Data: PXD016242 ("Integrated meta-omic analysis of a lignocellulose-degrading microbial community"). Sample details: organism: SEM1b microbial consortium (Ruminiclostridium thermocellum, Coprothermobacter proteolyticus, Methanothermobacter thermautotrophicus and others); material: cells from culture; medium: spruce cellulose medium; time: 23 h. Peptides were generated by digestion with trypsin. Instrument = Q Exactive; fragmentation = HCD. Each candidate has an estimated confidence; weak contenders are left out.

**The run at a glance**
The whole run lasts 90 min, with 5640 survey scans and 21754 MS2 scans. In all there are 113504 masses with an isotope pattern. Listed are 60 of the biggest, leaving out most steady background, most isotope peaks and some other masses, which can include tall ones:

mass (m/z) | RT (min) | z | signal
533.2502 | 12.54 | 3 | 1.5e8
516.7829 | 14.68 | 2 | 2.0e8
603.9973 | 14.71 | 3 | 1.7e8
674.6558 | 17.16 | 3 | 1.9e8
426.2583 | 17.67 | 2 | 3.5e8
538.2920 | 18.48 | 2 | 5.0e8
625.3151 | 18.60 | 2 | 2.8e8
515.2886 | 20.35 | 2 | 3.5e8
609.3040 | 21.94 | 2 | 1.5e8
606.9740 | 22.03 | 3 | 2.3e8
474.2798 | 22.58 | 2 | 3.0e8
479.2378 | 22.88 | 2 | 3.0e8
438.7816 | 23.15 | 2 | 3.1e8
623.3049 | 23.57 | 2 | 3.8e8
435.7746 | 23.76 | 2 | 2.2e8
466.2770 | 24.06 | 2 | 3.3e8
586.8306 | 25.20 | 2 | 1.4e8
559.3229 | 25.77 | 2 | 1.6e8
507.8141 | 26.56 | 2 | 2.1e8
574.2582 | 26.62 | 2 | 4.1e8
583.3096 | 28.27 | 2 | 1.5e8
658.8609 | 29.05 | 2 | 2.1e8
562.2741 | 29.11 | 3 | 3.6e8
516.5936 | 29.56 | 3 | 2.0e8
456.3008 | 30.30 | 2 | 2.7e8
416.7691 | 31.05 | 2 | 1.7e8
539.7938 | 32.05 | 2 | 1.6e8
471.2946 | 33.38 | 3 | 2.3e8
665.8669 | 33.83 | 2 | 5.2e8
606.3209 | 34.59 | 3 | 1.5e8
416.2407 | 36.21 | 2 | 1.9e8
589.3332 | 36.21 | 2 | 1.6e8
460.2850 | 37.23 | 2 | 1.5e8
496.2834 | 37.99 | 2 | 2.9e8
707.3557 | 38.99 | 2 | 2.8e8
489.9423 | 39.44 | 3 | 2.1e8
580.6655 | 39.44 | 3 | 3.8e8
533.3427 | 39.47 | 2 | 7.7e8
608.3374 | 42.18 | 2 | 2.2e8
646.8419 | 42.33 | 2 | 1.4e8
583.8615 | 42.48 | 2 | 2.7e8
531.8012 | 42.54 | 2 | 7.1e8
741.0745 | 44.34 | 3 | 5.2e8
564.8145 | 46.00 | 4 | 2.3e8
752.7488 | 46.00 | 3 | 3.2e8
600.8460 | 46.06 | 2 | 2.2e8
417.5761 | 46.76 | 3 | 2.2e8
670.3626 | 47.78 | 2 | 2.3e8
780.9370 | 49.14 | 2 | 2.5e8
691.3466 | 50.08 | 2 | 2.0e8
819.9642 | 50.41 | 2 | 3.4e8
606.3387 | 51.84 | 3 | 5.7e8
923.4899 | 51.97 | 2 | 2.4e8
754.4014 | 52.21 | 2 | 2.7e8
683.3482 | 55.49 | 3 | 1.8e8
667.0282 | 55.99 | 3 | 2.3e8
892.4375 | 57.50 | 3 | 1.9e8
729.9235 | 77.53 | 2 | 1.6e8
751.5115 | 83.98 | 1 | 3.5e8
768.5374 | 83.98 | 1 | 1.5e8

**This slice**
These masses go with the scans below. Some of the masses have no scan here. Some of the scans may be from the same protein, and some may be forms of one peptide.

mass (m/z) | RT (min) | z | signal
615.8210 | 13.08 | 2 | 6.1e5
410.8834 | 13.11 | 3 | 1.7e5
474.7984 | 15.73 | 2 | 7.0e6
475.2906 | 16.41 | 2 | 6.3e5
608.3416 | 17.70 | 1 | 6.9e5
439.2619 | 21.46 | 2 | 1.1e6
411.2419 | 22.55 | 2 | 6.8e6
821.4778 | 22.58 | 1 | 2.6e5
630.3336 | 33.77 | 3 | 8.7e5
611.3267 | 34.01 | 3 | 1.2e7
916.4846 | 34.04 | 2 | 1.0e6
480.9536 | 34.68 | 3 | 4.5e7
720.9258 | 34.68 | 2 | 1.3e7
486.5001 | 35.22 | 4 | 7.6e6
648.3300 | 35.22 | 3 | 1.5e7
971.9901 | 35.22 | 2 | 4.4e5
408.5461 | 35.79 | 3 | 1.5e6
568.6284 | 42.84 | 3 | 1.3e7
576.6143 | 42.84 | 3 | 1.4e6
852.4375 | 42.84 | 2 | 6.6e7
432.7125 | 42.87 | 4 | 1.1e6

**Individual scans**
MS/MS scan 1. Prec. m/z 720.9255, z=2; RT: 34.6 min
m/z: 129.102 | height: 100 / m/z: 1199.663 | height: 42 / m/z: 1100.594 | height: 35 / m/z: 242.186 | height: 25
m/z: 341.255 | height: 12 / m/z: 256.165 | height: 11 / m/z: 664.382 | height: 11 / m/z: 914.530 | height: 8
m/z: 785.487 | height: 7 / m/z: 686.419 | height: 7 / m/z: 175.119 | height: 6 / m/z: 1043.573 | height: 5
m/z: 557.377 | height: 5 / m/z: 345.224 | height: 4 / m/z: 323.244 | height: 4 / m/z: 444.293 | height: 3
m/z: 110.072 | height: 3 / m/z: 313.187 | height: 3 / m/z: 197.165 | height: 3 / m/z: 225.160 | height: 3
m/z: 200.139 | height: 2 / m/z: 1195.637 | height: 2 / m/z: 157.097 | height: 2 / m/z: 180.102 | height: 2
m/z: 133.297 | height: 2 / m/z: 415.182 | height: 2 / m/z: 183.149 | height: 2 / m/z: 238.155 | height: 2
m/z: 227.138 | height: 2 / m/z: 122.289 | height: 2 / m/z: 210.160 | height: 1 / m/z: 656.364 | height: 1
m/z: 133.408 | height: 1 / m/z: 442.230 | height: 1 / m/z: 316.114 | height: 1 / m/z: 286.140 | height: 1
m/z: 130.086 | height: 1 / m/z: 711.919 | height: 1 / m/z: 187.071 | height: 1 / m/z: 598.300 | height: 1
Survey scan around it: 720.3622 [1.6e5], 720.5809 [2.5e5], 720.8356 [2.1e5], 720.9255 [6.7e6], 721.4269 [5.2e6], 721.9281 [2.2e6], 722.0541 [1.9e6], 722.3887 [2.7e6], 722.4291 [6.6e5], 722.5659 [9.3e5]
Identified fragments:
129.102 → internal-VG-CO
157.097 → internal-VG
175.119 → y1
187.071 → internal-GE
225.160 → b2-NH3
242.186 → b2
286.140 → internal-VGE
316.114 → internal-GEE
323.244 → b3-H2O
341.255 → b3
345.224 → y3
415.182 → internal-VGEE
444.293 → y4
557.377 → y5
656.364 → b6
664.382 → y12^2
686.419 → y6
711.919 → prec-H2O^2
785.487 → y7
914.530 → y8
1043.573 → y9
1100.594 → y10
1199.663 → y11
Rank 1: LKVGEEVEIVGLR 99%
Protein: Elongation factor Tu (tuf, B5Y989, Coprothermobacter proteolyticus)

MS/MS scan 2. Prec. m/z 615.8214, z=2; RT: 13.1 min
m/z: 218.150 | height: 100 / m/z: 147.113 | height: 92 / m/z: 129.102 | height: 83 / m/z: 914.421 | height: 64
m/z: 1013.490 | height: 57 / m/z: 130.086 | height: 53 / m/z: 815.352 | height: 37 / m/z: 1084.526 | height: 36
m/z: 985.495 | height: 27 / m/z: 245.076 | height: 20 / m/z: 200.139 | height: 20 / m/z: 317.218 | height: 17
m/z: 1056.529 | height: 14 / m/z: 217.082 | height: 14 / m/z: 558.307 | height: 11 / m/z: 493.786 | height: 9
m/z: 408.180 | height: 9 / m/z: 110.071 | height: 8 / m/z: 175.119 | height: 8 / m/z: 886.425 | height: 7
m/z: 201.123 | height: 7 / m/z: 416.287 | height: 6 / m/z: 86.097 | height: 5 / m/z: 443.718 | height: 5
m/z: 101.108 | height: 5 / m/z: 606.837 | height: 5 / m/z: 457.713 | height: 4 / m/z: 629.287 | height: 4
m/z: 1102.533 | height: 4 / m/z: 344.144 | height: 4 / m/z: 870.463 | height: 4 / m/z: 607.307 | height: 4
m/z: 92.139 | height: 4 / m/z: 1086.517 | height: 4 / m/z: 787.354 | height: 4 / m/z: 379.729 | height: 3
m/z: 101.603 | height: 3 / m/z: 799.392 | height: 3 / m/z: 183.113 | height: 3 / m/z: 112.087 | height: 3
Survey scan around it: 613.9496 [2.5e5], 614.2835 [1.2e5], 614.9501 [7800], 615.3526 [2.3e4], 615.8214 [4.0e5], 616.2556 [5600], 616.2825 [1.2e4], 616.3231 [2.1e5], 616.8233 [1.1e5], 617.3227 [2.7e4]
Identified fragments:
101.108 → immonium K
112.087 → immonium R-NH3
129.102 → y1-H2O
130.086 → y1-NH3
147.113 → y1
200.139 → y2-H2O
201.123 → y2-NH3
217.082 → a2
218.150 → y2
245.076 → b2
317.218 → y3
344.144 → b3
379.729 → y7^2
408.180 → b7^2
416.287 → y4
457.713 → b8^2
493.786 → y9^2
558.307 → y10^2
607.307 → prec-NH3^2
629.287 → b5
787.354 → a7
815.352 → b7
870.463 → y8-NH3
886.425 → a8
914.421 → b8
985.495 → a9
1013.490 → b9
1056.529 → a10
1084.526 → b10
Rank 1: DEVERGEVVAK 99%
Protein: Elongation factor Tu (tuf, B5Y989, Coprothermobacter proteolyticus)

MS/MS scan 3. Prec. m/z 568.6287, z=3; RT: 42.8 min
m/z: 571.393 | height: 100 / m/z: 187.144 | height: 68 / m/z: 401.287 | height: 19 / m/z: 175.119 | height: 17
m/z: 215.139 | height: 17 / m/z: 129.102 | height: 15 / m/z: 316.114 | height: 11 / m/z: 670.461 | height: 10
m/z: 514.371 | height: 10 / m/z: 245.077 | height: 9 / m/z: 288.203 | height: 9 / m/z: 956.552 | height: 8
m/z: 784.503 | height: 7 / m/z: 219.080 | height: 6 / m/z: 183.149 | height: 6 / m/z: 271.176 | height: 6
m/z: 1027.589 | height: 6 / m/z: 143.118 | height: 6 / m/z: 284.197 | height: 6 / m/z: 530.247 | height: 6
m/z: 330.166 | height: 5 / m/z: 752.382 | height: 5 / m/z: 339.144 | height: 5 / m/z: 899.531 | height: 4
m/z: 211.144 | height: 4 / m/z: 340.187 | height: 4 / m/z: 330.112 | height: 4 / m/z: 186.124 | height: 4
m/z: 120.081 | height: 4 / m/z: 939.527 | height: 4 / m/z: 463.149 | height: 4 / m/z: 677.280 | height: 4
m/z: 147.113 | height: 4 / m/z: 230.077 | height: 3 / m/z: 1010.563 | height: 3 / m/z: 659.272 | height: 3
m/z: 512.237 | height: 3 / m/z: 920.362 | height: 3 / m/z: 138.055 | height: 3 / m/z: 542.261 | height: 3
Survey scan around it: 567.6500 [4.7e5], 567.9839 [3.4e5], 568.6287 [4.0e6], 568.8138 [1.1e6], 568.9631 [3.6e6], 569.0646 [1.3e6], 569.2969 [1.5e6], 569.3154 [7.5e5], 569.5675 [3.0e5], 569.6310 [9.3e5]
Identified fragments:
175.119 → y1
187.144 → a2
215.139 → b2
219.080 → internal-AM(+15.99)
230.077 → internal-DN
245.077 → internal-DE
271.176 → y2-NH3
284.197 → internal-GLL
288.203 → y2
316.114 → internal-DEA
330.166 → b3
401.287 → y3
463.149 → internal-DEAM(+15.99)
512.237 → b5-H2O
514.371 → y4
530.247 → b5
571.393 → y5
659.272 → b6-H2O
670.461 → y6
677.280 → b6
784.503 → y7
899.531 → y8
920.362 → b9
939.527 → y9-NH3
956.552 → y9
1010.563 → y10-NH3
1027.589 → y10
Rank 1: TLDEAM(+15.99)AGDNVGLLLR 99%
Protein: Elongation factor Tu (tuf, B5Y989, Coprothermobacter proteolyticus)

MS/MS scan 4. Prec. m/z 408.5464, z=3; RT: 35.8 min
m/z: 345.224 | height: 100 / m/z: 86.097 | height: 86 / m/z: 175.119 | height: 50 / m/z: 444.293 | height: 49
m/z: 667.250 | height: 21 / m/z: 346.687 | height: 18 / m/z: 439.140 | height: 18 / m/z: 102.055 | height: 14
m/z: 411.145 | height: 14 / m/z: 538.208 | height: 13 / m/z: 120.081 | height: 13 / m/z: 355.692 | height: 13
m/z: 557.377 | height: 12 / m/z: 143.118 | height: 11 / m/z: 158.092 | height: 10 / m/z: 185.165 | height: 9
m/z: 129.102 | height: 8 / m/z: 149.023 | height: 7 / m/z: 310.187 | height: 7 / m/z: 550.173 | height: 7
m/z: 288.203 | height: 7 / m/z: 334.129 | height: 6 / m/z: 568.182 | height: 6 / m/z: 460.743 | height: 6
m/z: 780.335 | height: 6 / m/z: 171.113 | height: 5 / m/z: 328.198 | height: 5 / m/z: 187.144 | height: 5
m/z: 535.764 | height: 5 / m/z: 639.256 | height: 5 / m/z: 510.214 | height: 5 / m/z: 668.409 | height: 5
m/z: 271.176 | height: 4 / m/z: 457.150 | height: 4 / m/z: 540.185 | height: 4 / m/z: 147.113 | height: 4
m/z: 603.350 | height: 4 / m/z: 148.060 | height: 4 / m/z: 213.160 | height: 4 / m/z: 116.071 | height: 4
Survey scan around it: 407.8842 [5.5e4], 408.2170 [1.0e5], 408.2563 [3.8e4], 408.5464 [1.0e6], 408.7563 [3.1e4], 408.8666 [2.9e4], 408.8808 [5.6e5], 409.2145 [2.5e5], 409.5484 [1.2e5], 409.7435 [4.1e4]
Relative to scan 1, the neutral mass is about 217.22 Da lighter. Recurring here: scan 1's y1, y3, y4 and y5.
Identified fragments:
86.097 → immonium L/I
102.055 → immonium E
129.102 → a2
143.118 → internal-GL-CO
158.092 → y1-NH3
171.113 → internal-GL
175.119 → y1
185.165 → internal-IV-CO
213.160 → internal-IV
271.176 → y2-NH3
288.203 → y2
328.198 → y3-NH3
345.224 → y3
346.687 → y6-H2O^2
355.692 → y6^2
444.293 → y4
460.743 → y8-H2O^2
557.377 → y5
639.256 → a6
667.250 → b6
780.335 → b7
Rank 1: VGEEVEIVGLR + an aluminium ion in place of three protons (+23.958 Da) (site open) 90%
Protein: Elongation factor Tu (tuf, B5Y989, Coprothermobacter proteolyticus)

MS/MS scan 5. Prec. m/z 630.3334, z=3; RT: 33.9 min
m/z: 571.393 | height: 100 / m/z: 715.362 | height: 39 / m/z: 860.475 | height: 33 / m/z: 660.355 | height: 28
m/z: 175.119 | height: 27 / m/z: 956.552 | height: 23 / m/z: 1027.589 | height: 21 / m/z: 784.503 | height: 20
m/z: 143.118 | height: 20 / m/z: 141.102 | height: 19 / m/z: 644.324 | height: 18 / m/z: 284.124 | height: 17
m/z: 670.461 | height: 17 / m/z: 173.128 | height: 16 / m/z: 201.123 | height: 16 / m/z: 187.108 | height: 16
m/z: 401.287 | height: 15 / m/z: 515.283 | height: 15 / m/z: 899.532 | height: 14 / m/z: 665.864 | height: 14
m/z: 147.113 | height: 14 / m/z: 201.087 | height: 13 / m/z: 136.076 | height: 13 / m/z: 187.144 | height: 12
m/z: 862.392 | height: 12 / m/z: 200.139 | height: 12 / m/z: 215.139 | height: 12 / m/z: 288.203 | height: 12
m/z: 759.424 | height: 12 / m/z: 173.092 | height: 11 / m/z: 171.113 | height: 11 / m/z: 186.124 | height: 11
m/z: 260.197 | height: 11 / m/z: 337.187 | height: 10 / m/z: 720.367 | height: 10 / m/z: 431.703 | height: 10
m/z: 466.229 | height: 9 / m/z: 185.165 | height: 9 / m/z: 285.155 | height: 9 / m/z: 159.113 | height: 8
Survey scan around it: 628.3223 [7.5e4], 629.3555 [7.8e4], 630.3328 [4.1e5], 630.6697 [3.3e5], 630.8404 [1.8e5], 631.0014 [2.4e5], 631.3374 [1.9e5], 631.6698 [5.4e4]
Compared with scan 3, the neutral mass is about 185.11 Da heavier. Shared peaks include that scan's y2, y3, y5, y6, y7, y8, y9 and y10. Shifted by that mass: that scan's b3 to 515.283 (b4 here), b5 to 715.362 (b6 here), b6 to 862.392 (b7 here).
Identified fragments:
143.118 → internal-GL-CO
171.113 → internal-GL
173.092 → internal-EA-CO
175.119 → y1
186.124 → b1
187.144 → internal-TL-CO
201.087 → internal-EA
215.139 → internal-TL
288.203 → y2
401.287 → y3
431.703 → b7^2
515.283 → b4
571.393 → y5
644.324 → b5
670.461 → y6
715.362 → b6
784.503 → y7
862.392 → b7
899.532 → y8
956.552 → y9
1027.589 → y10
Rank 1: (+57.02)-KTLDEAM(+15.99)AGDNVGLLLR 80%; else K(+57.02)TLDEAM(+15.99)AGDNVGLLLR 10%
Positional isomers that this scan does not fully resolve.
Protein: Elongation factor Tu (tuf, B5Y989, Coprothermobacter proteolyticus)

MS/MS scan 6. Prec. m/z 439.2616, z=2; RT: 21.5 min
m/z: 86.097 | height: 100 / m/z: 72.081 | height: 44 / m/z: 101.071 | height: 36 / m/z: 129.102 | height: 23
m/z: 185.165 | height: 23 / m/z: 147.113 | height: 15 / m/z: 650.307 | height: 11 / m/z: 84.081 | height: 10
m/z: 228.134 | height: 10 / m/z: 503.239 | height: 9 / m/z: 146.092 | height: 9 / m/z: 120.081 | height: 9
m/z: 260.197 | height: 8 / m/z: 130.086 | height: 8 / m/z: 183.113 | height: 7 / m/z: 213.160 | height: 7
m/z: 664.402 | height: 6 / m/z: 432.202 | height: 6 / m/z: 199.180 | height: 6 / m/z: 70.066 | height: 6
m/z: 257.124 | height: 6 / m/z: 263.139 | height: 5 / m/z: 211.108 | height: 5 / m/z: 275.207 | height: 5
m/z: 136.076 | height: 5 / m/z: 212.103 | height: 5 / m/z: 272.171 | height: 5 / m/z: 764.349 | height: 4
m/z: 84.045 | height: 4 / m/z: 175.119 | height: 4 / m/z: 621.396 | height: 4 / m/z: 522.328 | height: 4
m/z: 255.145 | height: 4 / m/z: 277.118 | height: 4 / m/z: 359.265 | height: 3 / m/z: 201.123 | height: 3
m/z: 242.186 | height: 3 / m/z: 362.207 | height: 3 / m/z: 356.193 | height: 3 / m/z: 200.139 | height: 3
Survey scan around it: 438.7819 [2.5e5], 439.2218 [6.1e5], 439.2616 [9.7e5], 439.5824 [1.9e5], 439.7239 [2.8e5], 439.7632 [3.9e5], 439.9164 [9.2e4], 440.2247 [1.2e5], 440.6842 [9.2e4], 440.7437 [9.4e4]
Identified fragments:
72.081 → immonium V
84.045 → immonium Q-NH3
84.081 → immonium K-NH3
86.097 → immonium L/I
101.071 → a1
129.102 → y1-H2O
130.086 → y1-NH3
136.076 → immonium Y
147.113 → y1
185.165 → internal-VL-CO
200.139 → internal-QV-CO
213.160 → internal-VL
228.134 → internal-QV
242.186 → y2-H2O
257.124 → b2
260.197 → y2
263.139 → internal-VY
356.193 → b3
359.265 → y3
362.207 → internal-VYV
522.328 → y4
621.396 → y5
Rank 1: (+57.02)-AQVYVLK 75%
Protein: Elongation factor Tu (tuf, B5Y989, Coprothermobacter proteolyticus), if the peptide is right

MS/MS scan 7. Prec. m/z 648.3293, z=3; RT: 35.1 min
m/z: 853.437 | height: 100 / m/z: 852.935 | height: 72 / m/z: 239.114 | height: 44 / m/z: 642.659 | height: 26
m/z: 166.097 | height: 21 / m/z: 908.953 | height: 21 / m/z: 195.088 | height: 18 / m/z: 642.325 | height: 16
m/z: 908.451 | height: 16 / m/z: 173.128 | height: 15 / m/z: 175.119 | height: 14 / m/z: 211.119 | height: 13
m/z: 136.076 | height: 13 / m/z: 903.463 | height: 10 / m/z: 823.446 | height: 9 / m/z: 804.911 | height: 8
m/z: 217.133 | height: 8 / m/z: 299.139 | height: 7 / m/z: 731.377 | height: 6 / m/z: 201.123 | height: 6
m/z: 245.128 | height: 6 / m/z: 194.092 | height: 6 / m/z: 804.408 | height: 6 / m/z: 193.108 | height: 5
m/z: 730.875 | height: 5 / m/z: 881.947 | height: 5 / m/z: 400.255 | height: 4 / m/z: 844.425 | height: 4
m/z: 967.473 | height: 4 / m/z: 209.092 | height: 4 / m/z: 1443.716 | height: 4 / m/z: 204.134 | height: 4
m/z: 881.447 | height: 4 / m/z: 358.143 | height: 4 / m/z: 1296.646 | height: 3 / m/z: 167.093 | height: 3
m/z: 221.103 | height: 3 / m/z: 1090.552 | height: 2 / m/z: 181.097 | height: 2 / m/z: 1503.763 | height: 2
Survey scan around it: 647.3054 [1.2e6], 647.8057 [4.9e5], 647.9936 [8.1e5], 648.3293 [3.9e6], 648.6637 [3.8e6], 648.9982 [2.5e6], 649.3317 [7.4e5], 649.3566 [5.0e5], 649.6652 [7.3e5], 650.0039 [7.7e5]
Identified fragments:
136.076 → immonium Y
175.119 → y1
211.119 → a2
217.133 → internal-PF-CO
221.103 → b2-H2O
239.114 → b2
245.128 → internal-PF
642.325 → prec-H2O^3
642.659 → prec-NH3^3
730.875 → y11^2
731.377 → y11^2 iso1
804.408 → y12^2
804.911 → y12^2 iso1
823.446 → y6
844.425 → y13-NH3^2
852.935 → y13^2
853.437 → y13^2 iso1
903.463 → y14^2
1296.646 → y10-NH3
1443.716 → y11-NH3
Rank 1: HTPFFNGYRPQFYIR 90%
Protein: Elongation factor Tu (tuf, B5Y989, Coprothermobacter proteolyticus)

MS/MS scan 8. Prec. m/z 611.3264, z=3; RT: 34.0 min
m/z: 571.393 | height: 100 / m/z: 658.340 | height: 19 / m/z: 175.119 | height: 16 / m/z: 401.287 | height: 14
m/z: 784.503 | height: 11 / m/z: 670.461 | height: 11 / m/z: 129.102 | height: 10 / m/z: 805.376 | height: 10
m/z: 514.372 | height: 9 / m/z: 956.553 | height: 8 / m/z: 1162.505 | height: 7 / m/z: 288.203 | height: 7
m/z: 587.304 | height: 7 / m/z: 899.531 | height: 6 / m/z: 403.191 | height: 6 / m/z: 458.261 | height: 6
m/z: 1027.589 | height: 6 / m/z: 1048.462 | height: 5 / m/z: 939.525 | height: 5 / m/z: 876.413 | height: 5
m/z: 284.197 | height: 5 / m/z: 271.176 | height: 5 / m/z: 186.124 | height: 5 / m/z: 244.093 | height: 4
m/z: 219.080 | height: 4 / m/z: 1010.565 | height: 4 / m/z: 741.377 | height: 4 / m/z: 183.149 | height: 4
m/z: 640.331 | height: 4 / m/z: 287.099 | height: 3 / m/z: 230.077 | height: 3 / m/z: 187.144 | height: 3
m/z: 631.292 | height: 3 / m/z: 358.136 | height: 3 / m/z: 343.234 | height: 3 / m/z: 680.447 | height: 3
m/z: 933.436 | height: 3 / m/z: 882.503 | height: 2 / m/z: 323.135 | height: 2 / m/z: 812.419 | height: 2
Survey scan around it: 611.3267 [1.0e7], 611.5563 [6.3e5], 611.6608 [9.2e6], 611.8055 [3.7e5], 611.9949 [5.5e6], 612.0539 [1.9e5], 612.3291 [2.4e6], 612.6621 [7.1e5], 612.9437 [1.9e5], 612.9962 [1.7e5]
Against scan 3, the neutral mass is about 128.09 Da heavier. Recurring here: that scan's y3, y4, y5, y6, y7, y8, y9 and y10. Moved by the same mass: scan 3's b2 to 343.234 (b3 here), b3 to 458.261 (b4 here), b5 to 658.340 (b6 here), b6 to 805.376 (b7 here), b9 to 1048.462 (b10 here).
Identified fragments:
175.119 → y1
219.080 → internal-AM(+15.99)
230.077 → internal-DN
244.093 → internal-AGD
271.176 → y2-NH3
284.197 → internal-GLL
287.099 → internal-GDN
288.203 → y2
343.234 → b3
358.136 → internal-AGDN
401.287 → y3
403.191 → b7^2
458.261 → b4
514.372 → y4
571.393 → y5
587.304 → b5
631.292 → b12^2
640.331 → b6-H2O
658.340 → b6
670.461 → y6
741.377 → b7-CH4SO
784.503 → y7
805.376 → b7
812.419 → b8-CH4SO
876.413 → b8
882.503 → y8-NH3
899.531 → y8
933.436 → b9
939.525 → y9-NH3
956.553 → y9
1010.565 → y10-NH3
1027.589 → y10
1048.462 → b10
1162.505 → b11
Rank 1: KTLDEAM(+15.99)AGDNVGLLLR 99%
Protein: Elongation factor Tu (tuf, B5Y989, Coprothermobacter proteolyticus)

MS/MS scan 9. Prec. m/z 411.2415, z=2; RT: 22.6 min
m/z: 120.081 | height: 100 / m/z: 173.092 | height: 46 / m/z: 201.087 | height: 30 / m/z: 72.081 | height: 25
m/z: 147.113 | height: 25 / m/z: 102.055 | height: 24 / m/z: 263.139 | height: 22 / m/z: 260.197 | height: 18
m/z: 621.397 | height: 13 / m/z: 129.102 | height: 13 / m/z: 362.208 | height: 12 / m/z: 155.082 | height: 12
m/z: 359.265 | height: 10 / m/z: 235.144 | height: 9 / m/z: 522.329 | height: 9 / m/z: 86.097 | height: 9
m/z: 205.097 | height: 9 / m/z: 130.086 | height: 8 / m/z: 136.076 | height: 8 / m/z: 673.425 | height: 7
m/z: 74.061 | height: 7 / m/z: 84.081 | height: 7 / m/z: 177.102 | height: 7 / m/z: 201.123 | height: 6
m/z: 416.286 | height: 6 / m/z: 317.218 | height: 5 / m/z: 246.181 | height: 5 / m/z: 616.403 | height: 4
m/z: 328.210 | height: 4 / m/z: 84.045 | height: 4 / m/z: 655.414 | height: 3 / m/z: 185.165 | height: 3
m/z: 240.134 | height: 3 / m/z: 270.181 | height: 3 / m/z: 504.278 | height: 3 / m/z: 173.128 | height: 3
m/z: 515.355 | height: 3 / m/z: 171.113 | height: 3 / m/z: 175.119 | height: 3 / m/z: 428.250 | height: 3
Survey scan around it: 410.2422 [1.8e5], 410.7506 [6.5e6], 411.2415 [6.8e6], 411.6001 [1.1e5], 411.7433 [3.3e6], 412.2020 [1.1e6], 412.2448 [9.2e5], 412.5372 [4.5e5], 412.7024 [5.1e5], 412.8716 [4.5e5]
Identified fragments:
72.081 → immonium V
84.081 → immonium K-NH3
86.097 → immonium L/I
129.102 → y1-H2O
130.086 → y1-NH3
136.076 → immonium Y
147.113 → y1
173.092 → a2
201.087 → b2
235.144 → internal-VY-CO
260.197 → y2
263.139 → internal-VY
359.265 → y3
362.208 → internal-VYV
522.329 → y4
621.397 → y5
Rank 1: AQ(+0.98)VYVLK 98%
Protein: Elongation factor Tu (tuf, B5Y989, Coprothermobacter proteolyticus)

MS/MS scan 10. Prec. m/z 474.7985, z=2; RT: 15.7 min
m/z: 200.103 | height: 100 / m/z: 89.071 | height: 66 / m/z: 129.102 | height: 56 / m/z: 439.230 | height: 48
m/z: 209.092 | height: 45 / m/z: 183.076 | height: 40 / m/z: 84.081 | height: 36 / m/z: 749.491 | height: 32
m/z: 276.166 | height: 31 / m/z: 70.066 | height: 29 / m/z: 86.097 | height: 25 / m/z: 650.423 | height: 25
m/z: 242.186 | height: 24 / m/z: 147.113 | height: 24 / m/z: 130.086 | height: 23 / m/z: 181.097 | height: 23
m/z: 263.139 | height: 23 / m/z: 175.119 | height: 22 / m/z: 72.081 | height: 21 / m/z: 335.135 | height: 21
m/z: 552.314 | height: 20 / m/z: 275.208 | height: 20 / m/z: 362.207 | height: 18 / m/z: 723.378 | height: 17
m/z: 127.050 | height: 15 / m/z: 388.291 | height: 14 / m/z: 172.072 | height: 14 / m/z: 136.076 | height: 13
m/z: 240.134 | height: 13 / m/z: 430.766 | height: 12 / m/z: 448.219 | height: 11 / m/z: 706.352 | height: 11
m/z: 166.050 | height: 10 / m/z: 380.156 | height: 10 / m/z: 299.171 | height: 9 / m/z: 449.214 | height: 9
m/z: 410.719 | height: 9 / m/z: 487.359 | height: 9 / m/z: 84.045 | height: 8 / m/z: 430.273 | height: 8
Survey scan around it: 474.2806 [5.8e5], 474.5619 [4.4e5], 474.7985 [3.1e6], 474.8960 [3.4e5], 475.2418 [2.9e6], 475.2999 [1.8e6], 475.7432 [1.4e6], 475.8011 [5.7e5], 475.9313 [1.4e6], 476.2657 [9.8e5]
Identified fragments:
72.081 → immonium V
84.045 → immonium Q-NH3
84.081 → immonium K-NH3
86.097 → immonium L/I
129.102 → y1-H2O
130.086 → y1-NH3
136.076 → immonium Y
147.113 → y1
183.076 → b2-NH3
200.103 → b2
275.208 → y2
299.171 → b3
362.207 → internal-VYV
388.291 → y3
430.766 → y7-NH3^2
487.359 → y4
650.423 → y5
749.491 → y6
Rank 1: AQVYVLKK 99%
Protein: Elongation factor Tu (tuf, B5Y989, Coprothermobacter proteolyticus)

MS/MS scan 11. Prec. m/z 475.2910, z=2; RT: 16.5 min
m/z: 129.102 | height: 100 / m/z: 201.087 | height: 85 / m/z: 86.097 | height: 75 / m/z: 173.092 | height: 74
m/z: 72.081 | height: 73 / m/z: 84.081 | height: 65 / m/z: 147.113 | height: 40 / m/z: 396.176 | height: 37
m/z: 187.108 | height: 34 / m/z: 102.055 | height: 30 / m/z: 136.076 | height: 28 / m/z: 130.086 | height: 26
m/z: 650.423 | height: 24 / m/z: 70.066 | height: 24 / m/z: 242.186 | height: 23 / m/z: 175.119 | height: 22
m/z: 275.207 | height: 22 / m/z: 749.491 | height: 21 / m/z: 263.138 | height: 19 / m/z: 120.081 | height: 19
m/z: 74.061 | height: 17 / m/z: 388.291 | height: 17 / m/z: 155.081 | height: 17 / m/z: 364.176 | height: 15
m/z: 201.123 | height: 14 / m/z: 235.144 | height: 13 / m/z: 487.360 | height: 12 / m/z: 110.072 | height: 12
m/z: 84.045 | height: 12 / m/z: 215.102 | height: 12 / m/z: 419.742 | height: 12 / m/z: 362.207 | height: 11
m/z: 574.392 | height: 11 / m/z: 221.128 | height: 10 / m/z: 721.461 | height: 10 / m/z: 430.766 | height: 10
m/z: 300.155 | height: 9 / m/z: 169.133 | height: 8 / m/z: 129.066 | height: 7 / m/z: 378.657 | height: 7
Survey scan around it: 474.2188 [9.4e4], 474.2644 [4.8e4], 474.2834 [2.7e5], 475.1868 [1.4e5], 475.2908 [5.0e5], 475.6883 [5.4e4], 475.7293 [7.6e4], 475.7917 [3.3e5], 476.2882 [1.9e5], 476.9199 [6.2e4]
Relative to scan 10, the neutral mass is about 0.99 Da heavier. The peaks in common include scan 10's y1, y2, y3, y4, y5 and y6. Shifted by that mass: scan 10's b2 to 201.087, b3 to 300.155.
Identified fragments:
72.081 → immonium V
84.081 → immonium K-NH3
86.097 → immonium L/I
129.102 → y1-H2O
130.086 → y1-NH3
136.076 → immonium Y
147.113 → y1
173.092 → a2
201.087 → b2
235.144 → internal-VY-CO
242.186 → internal-LK
263.138 → internal-VY
275.207 → y2
300.155 → b3
362.207 → internal-VYV
388.291 → y3
487.360 → y4
650.423 → y5
749.491 → y6
Rank 1: AQ(+0.98)VYVLKK 98%
Protein: Elongation factor Tu (tuf, B5Y989, Coprothermobacter proteolyticus)

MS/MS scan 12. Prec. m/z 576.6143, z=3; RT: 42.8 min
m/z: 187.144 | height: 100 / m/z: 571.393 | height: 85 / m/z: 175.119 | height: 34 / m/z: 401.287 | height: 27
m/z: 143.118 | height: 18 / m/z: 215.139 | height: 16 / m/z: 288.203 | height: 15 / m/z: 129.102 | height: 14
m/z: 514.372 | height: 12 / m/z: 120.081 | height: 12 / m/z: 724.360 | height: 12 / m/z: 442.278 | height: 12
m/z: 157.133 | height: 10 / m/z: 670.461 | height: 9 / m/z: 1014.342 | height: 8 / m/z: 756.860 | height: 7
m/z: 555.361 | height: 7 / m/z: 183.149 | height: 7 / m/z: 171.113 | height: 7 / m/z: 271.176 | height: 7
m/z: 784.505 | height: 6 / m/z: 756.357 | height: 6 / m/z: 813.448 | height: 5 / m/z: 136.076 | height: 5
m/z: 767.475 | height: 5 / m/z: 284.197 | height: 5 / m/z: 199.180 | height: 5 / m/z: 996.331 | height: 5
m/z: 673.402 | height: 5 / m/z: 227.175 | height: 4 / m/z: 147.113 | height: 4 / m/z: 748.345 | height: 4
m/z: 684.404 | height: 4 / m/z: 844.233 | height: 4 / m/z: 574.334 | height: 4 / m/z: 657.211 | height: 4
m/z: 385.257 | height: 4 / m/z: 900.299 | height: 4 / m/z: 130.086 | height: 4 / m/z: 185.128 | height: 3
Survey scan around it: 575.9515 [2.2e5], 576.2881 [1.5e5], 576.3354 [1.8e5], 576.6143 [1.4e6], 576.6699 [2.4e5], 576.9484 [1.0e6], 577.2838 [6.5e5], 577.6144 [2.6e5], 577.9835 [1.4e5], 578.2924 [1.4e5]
Relative to scan 3, the neutral mass is about 23.96 Da heavier. The peaks in common include scan 3's b2, y1, y2, y3, y4, y5, y6 and y7.
Identified fragments:
143.118 → internal-GL-CO
171.113 → internal-GL
175.119 → y1
187.144 → a2
199.180 → internal-LL-CO
215.139 → b2
227.175 → internal-LL
271.176 → y2-NH3
284.197 → internal-GLL
288.203 → y2
401.287 → y3
514.372 → y4
571.393 → y5
670.461 → y6
748.345 → y14-H2O^2
767.475 → y7-NH3
784.505 → y7
Rank 1: TLDEAM(+15.99)AGDNVGLLLR with an aluminium ion in place of three protons (+23.958 Da) (unlocalised) 90%
Protein: Elongation factor Tu (tuf, B5Y989, Coprothermobacter proteolyticus)

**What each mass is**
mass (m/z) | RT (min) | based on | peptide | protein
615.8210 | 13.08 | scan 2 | DEVERGEVVAK | tuf
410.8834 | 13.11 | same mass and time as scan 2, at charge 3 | DEVERGEVVAK | tuf
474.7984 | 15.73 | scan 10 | AQVYVLKK | tuf
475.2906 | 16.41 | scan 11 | AQ(+0.98)VYVLKK | tuf
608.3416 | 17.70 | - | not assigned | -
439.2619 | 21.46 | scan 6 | (+57.02)-AQVYVLK (uncertain) | tuf, if the peptide is right
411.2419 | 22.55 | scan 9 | AQ(+0.98)VYVLK | tuf
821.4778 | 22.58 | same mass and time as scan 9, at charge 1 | AQ(+0.98)VYVLK | tuf
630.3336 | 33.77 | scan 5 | (+57.02)-KTLDEAM(+15.99)AGDNVGLLLR (site uncertain) | tuf
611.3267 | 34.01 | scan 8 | KTLDEAM(+15.99)AGDNVGLLLR | tuf
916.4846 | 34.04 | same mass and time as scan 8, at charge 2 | KTLDEAM(+15.99)AGDNVGLLLR | tuf
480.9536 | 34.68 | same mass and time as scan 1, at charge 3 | LKVGEEVEIVGLR | tuf
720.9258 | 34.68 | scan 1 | LKVGEEVEIVGLR | tuf
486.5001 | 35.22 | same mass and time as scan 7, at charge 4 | HTPFFNGYRPQFYIR | tuf
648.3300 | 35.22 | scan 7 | HTPFFNGYRPQFYIR | tuf
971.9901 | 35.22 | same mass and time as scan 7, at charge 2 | HTPFFNGYRPQFYIR | tuf
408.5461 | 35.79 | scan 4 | VGEEVEIVGLR with an aluminium ion in place of three protons (+23.958 Da) (unlocalised) | tuf
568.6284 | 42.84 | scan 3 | TLDEAM(+15.99)AGDNVGLLLR | tuf
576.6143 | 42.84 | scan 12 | TLDEAM(+15.99)AGDNVGLLLR + an aluminium ion in place of three protons (+23.958 Da) (site open) | tuf
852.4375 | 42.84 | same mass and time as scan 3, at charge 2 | TLDEAM(+15.99)AGDNVGLLLR | tuf
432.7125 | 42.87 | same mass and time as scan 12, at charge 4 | TLDEAM(+15.99)AGDNVGLLLR, carrying an aluminium ion in place of three protons (+23.958 Da) at an undetermined site | tuf

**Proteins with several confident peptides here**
- Scans 1, 2, 3, 4, 5, 7, 8, 9, 10, 11 and 12: 8 peptides of Elongation factor Tu (tuf, B5Y989, Coprothermobacter proteolyticus). These scans cover residues 247-259, 275-291, 296-306, 318-325 and 331-345 of its 405 residues. Scan 6 may belong here too.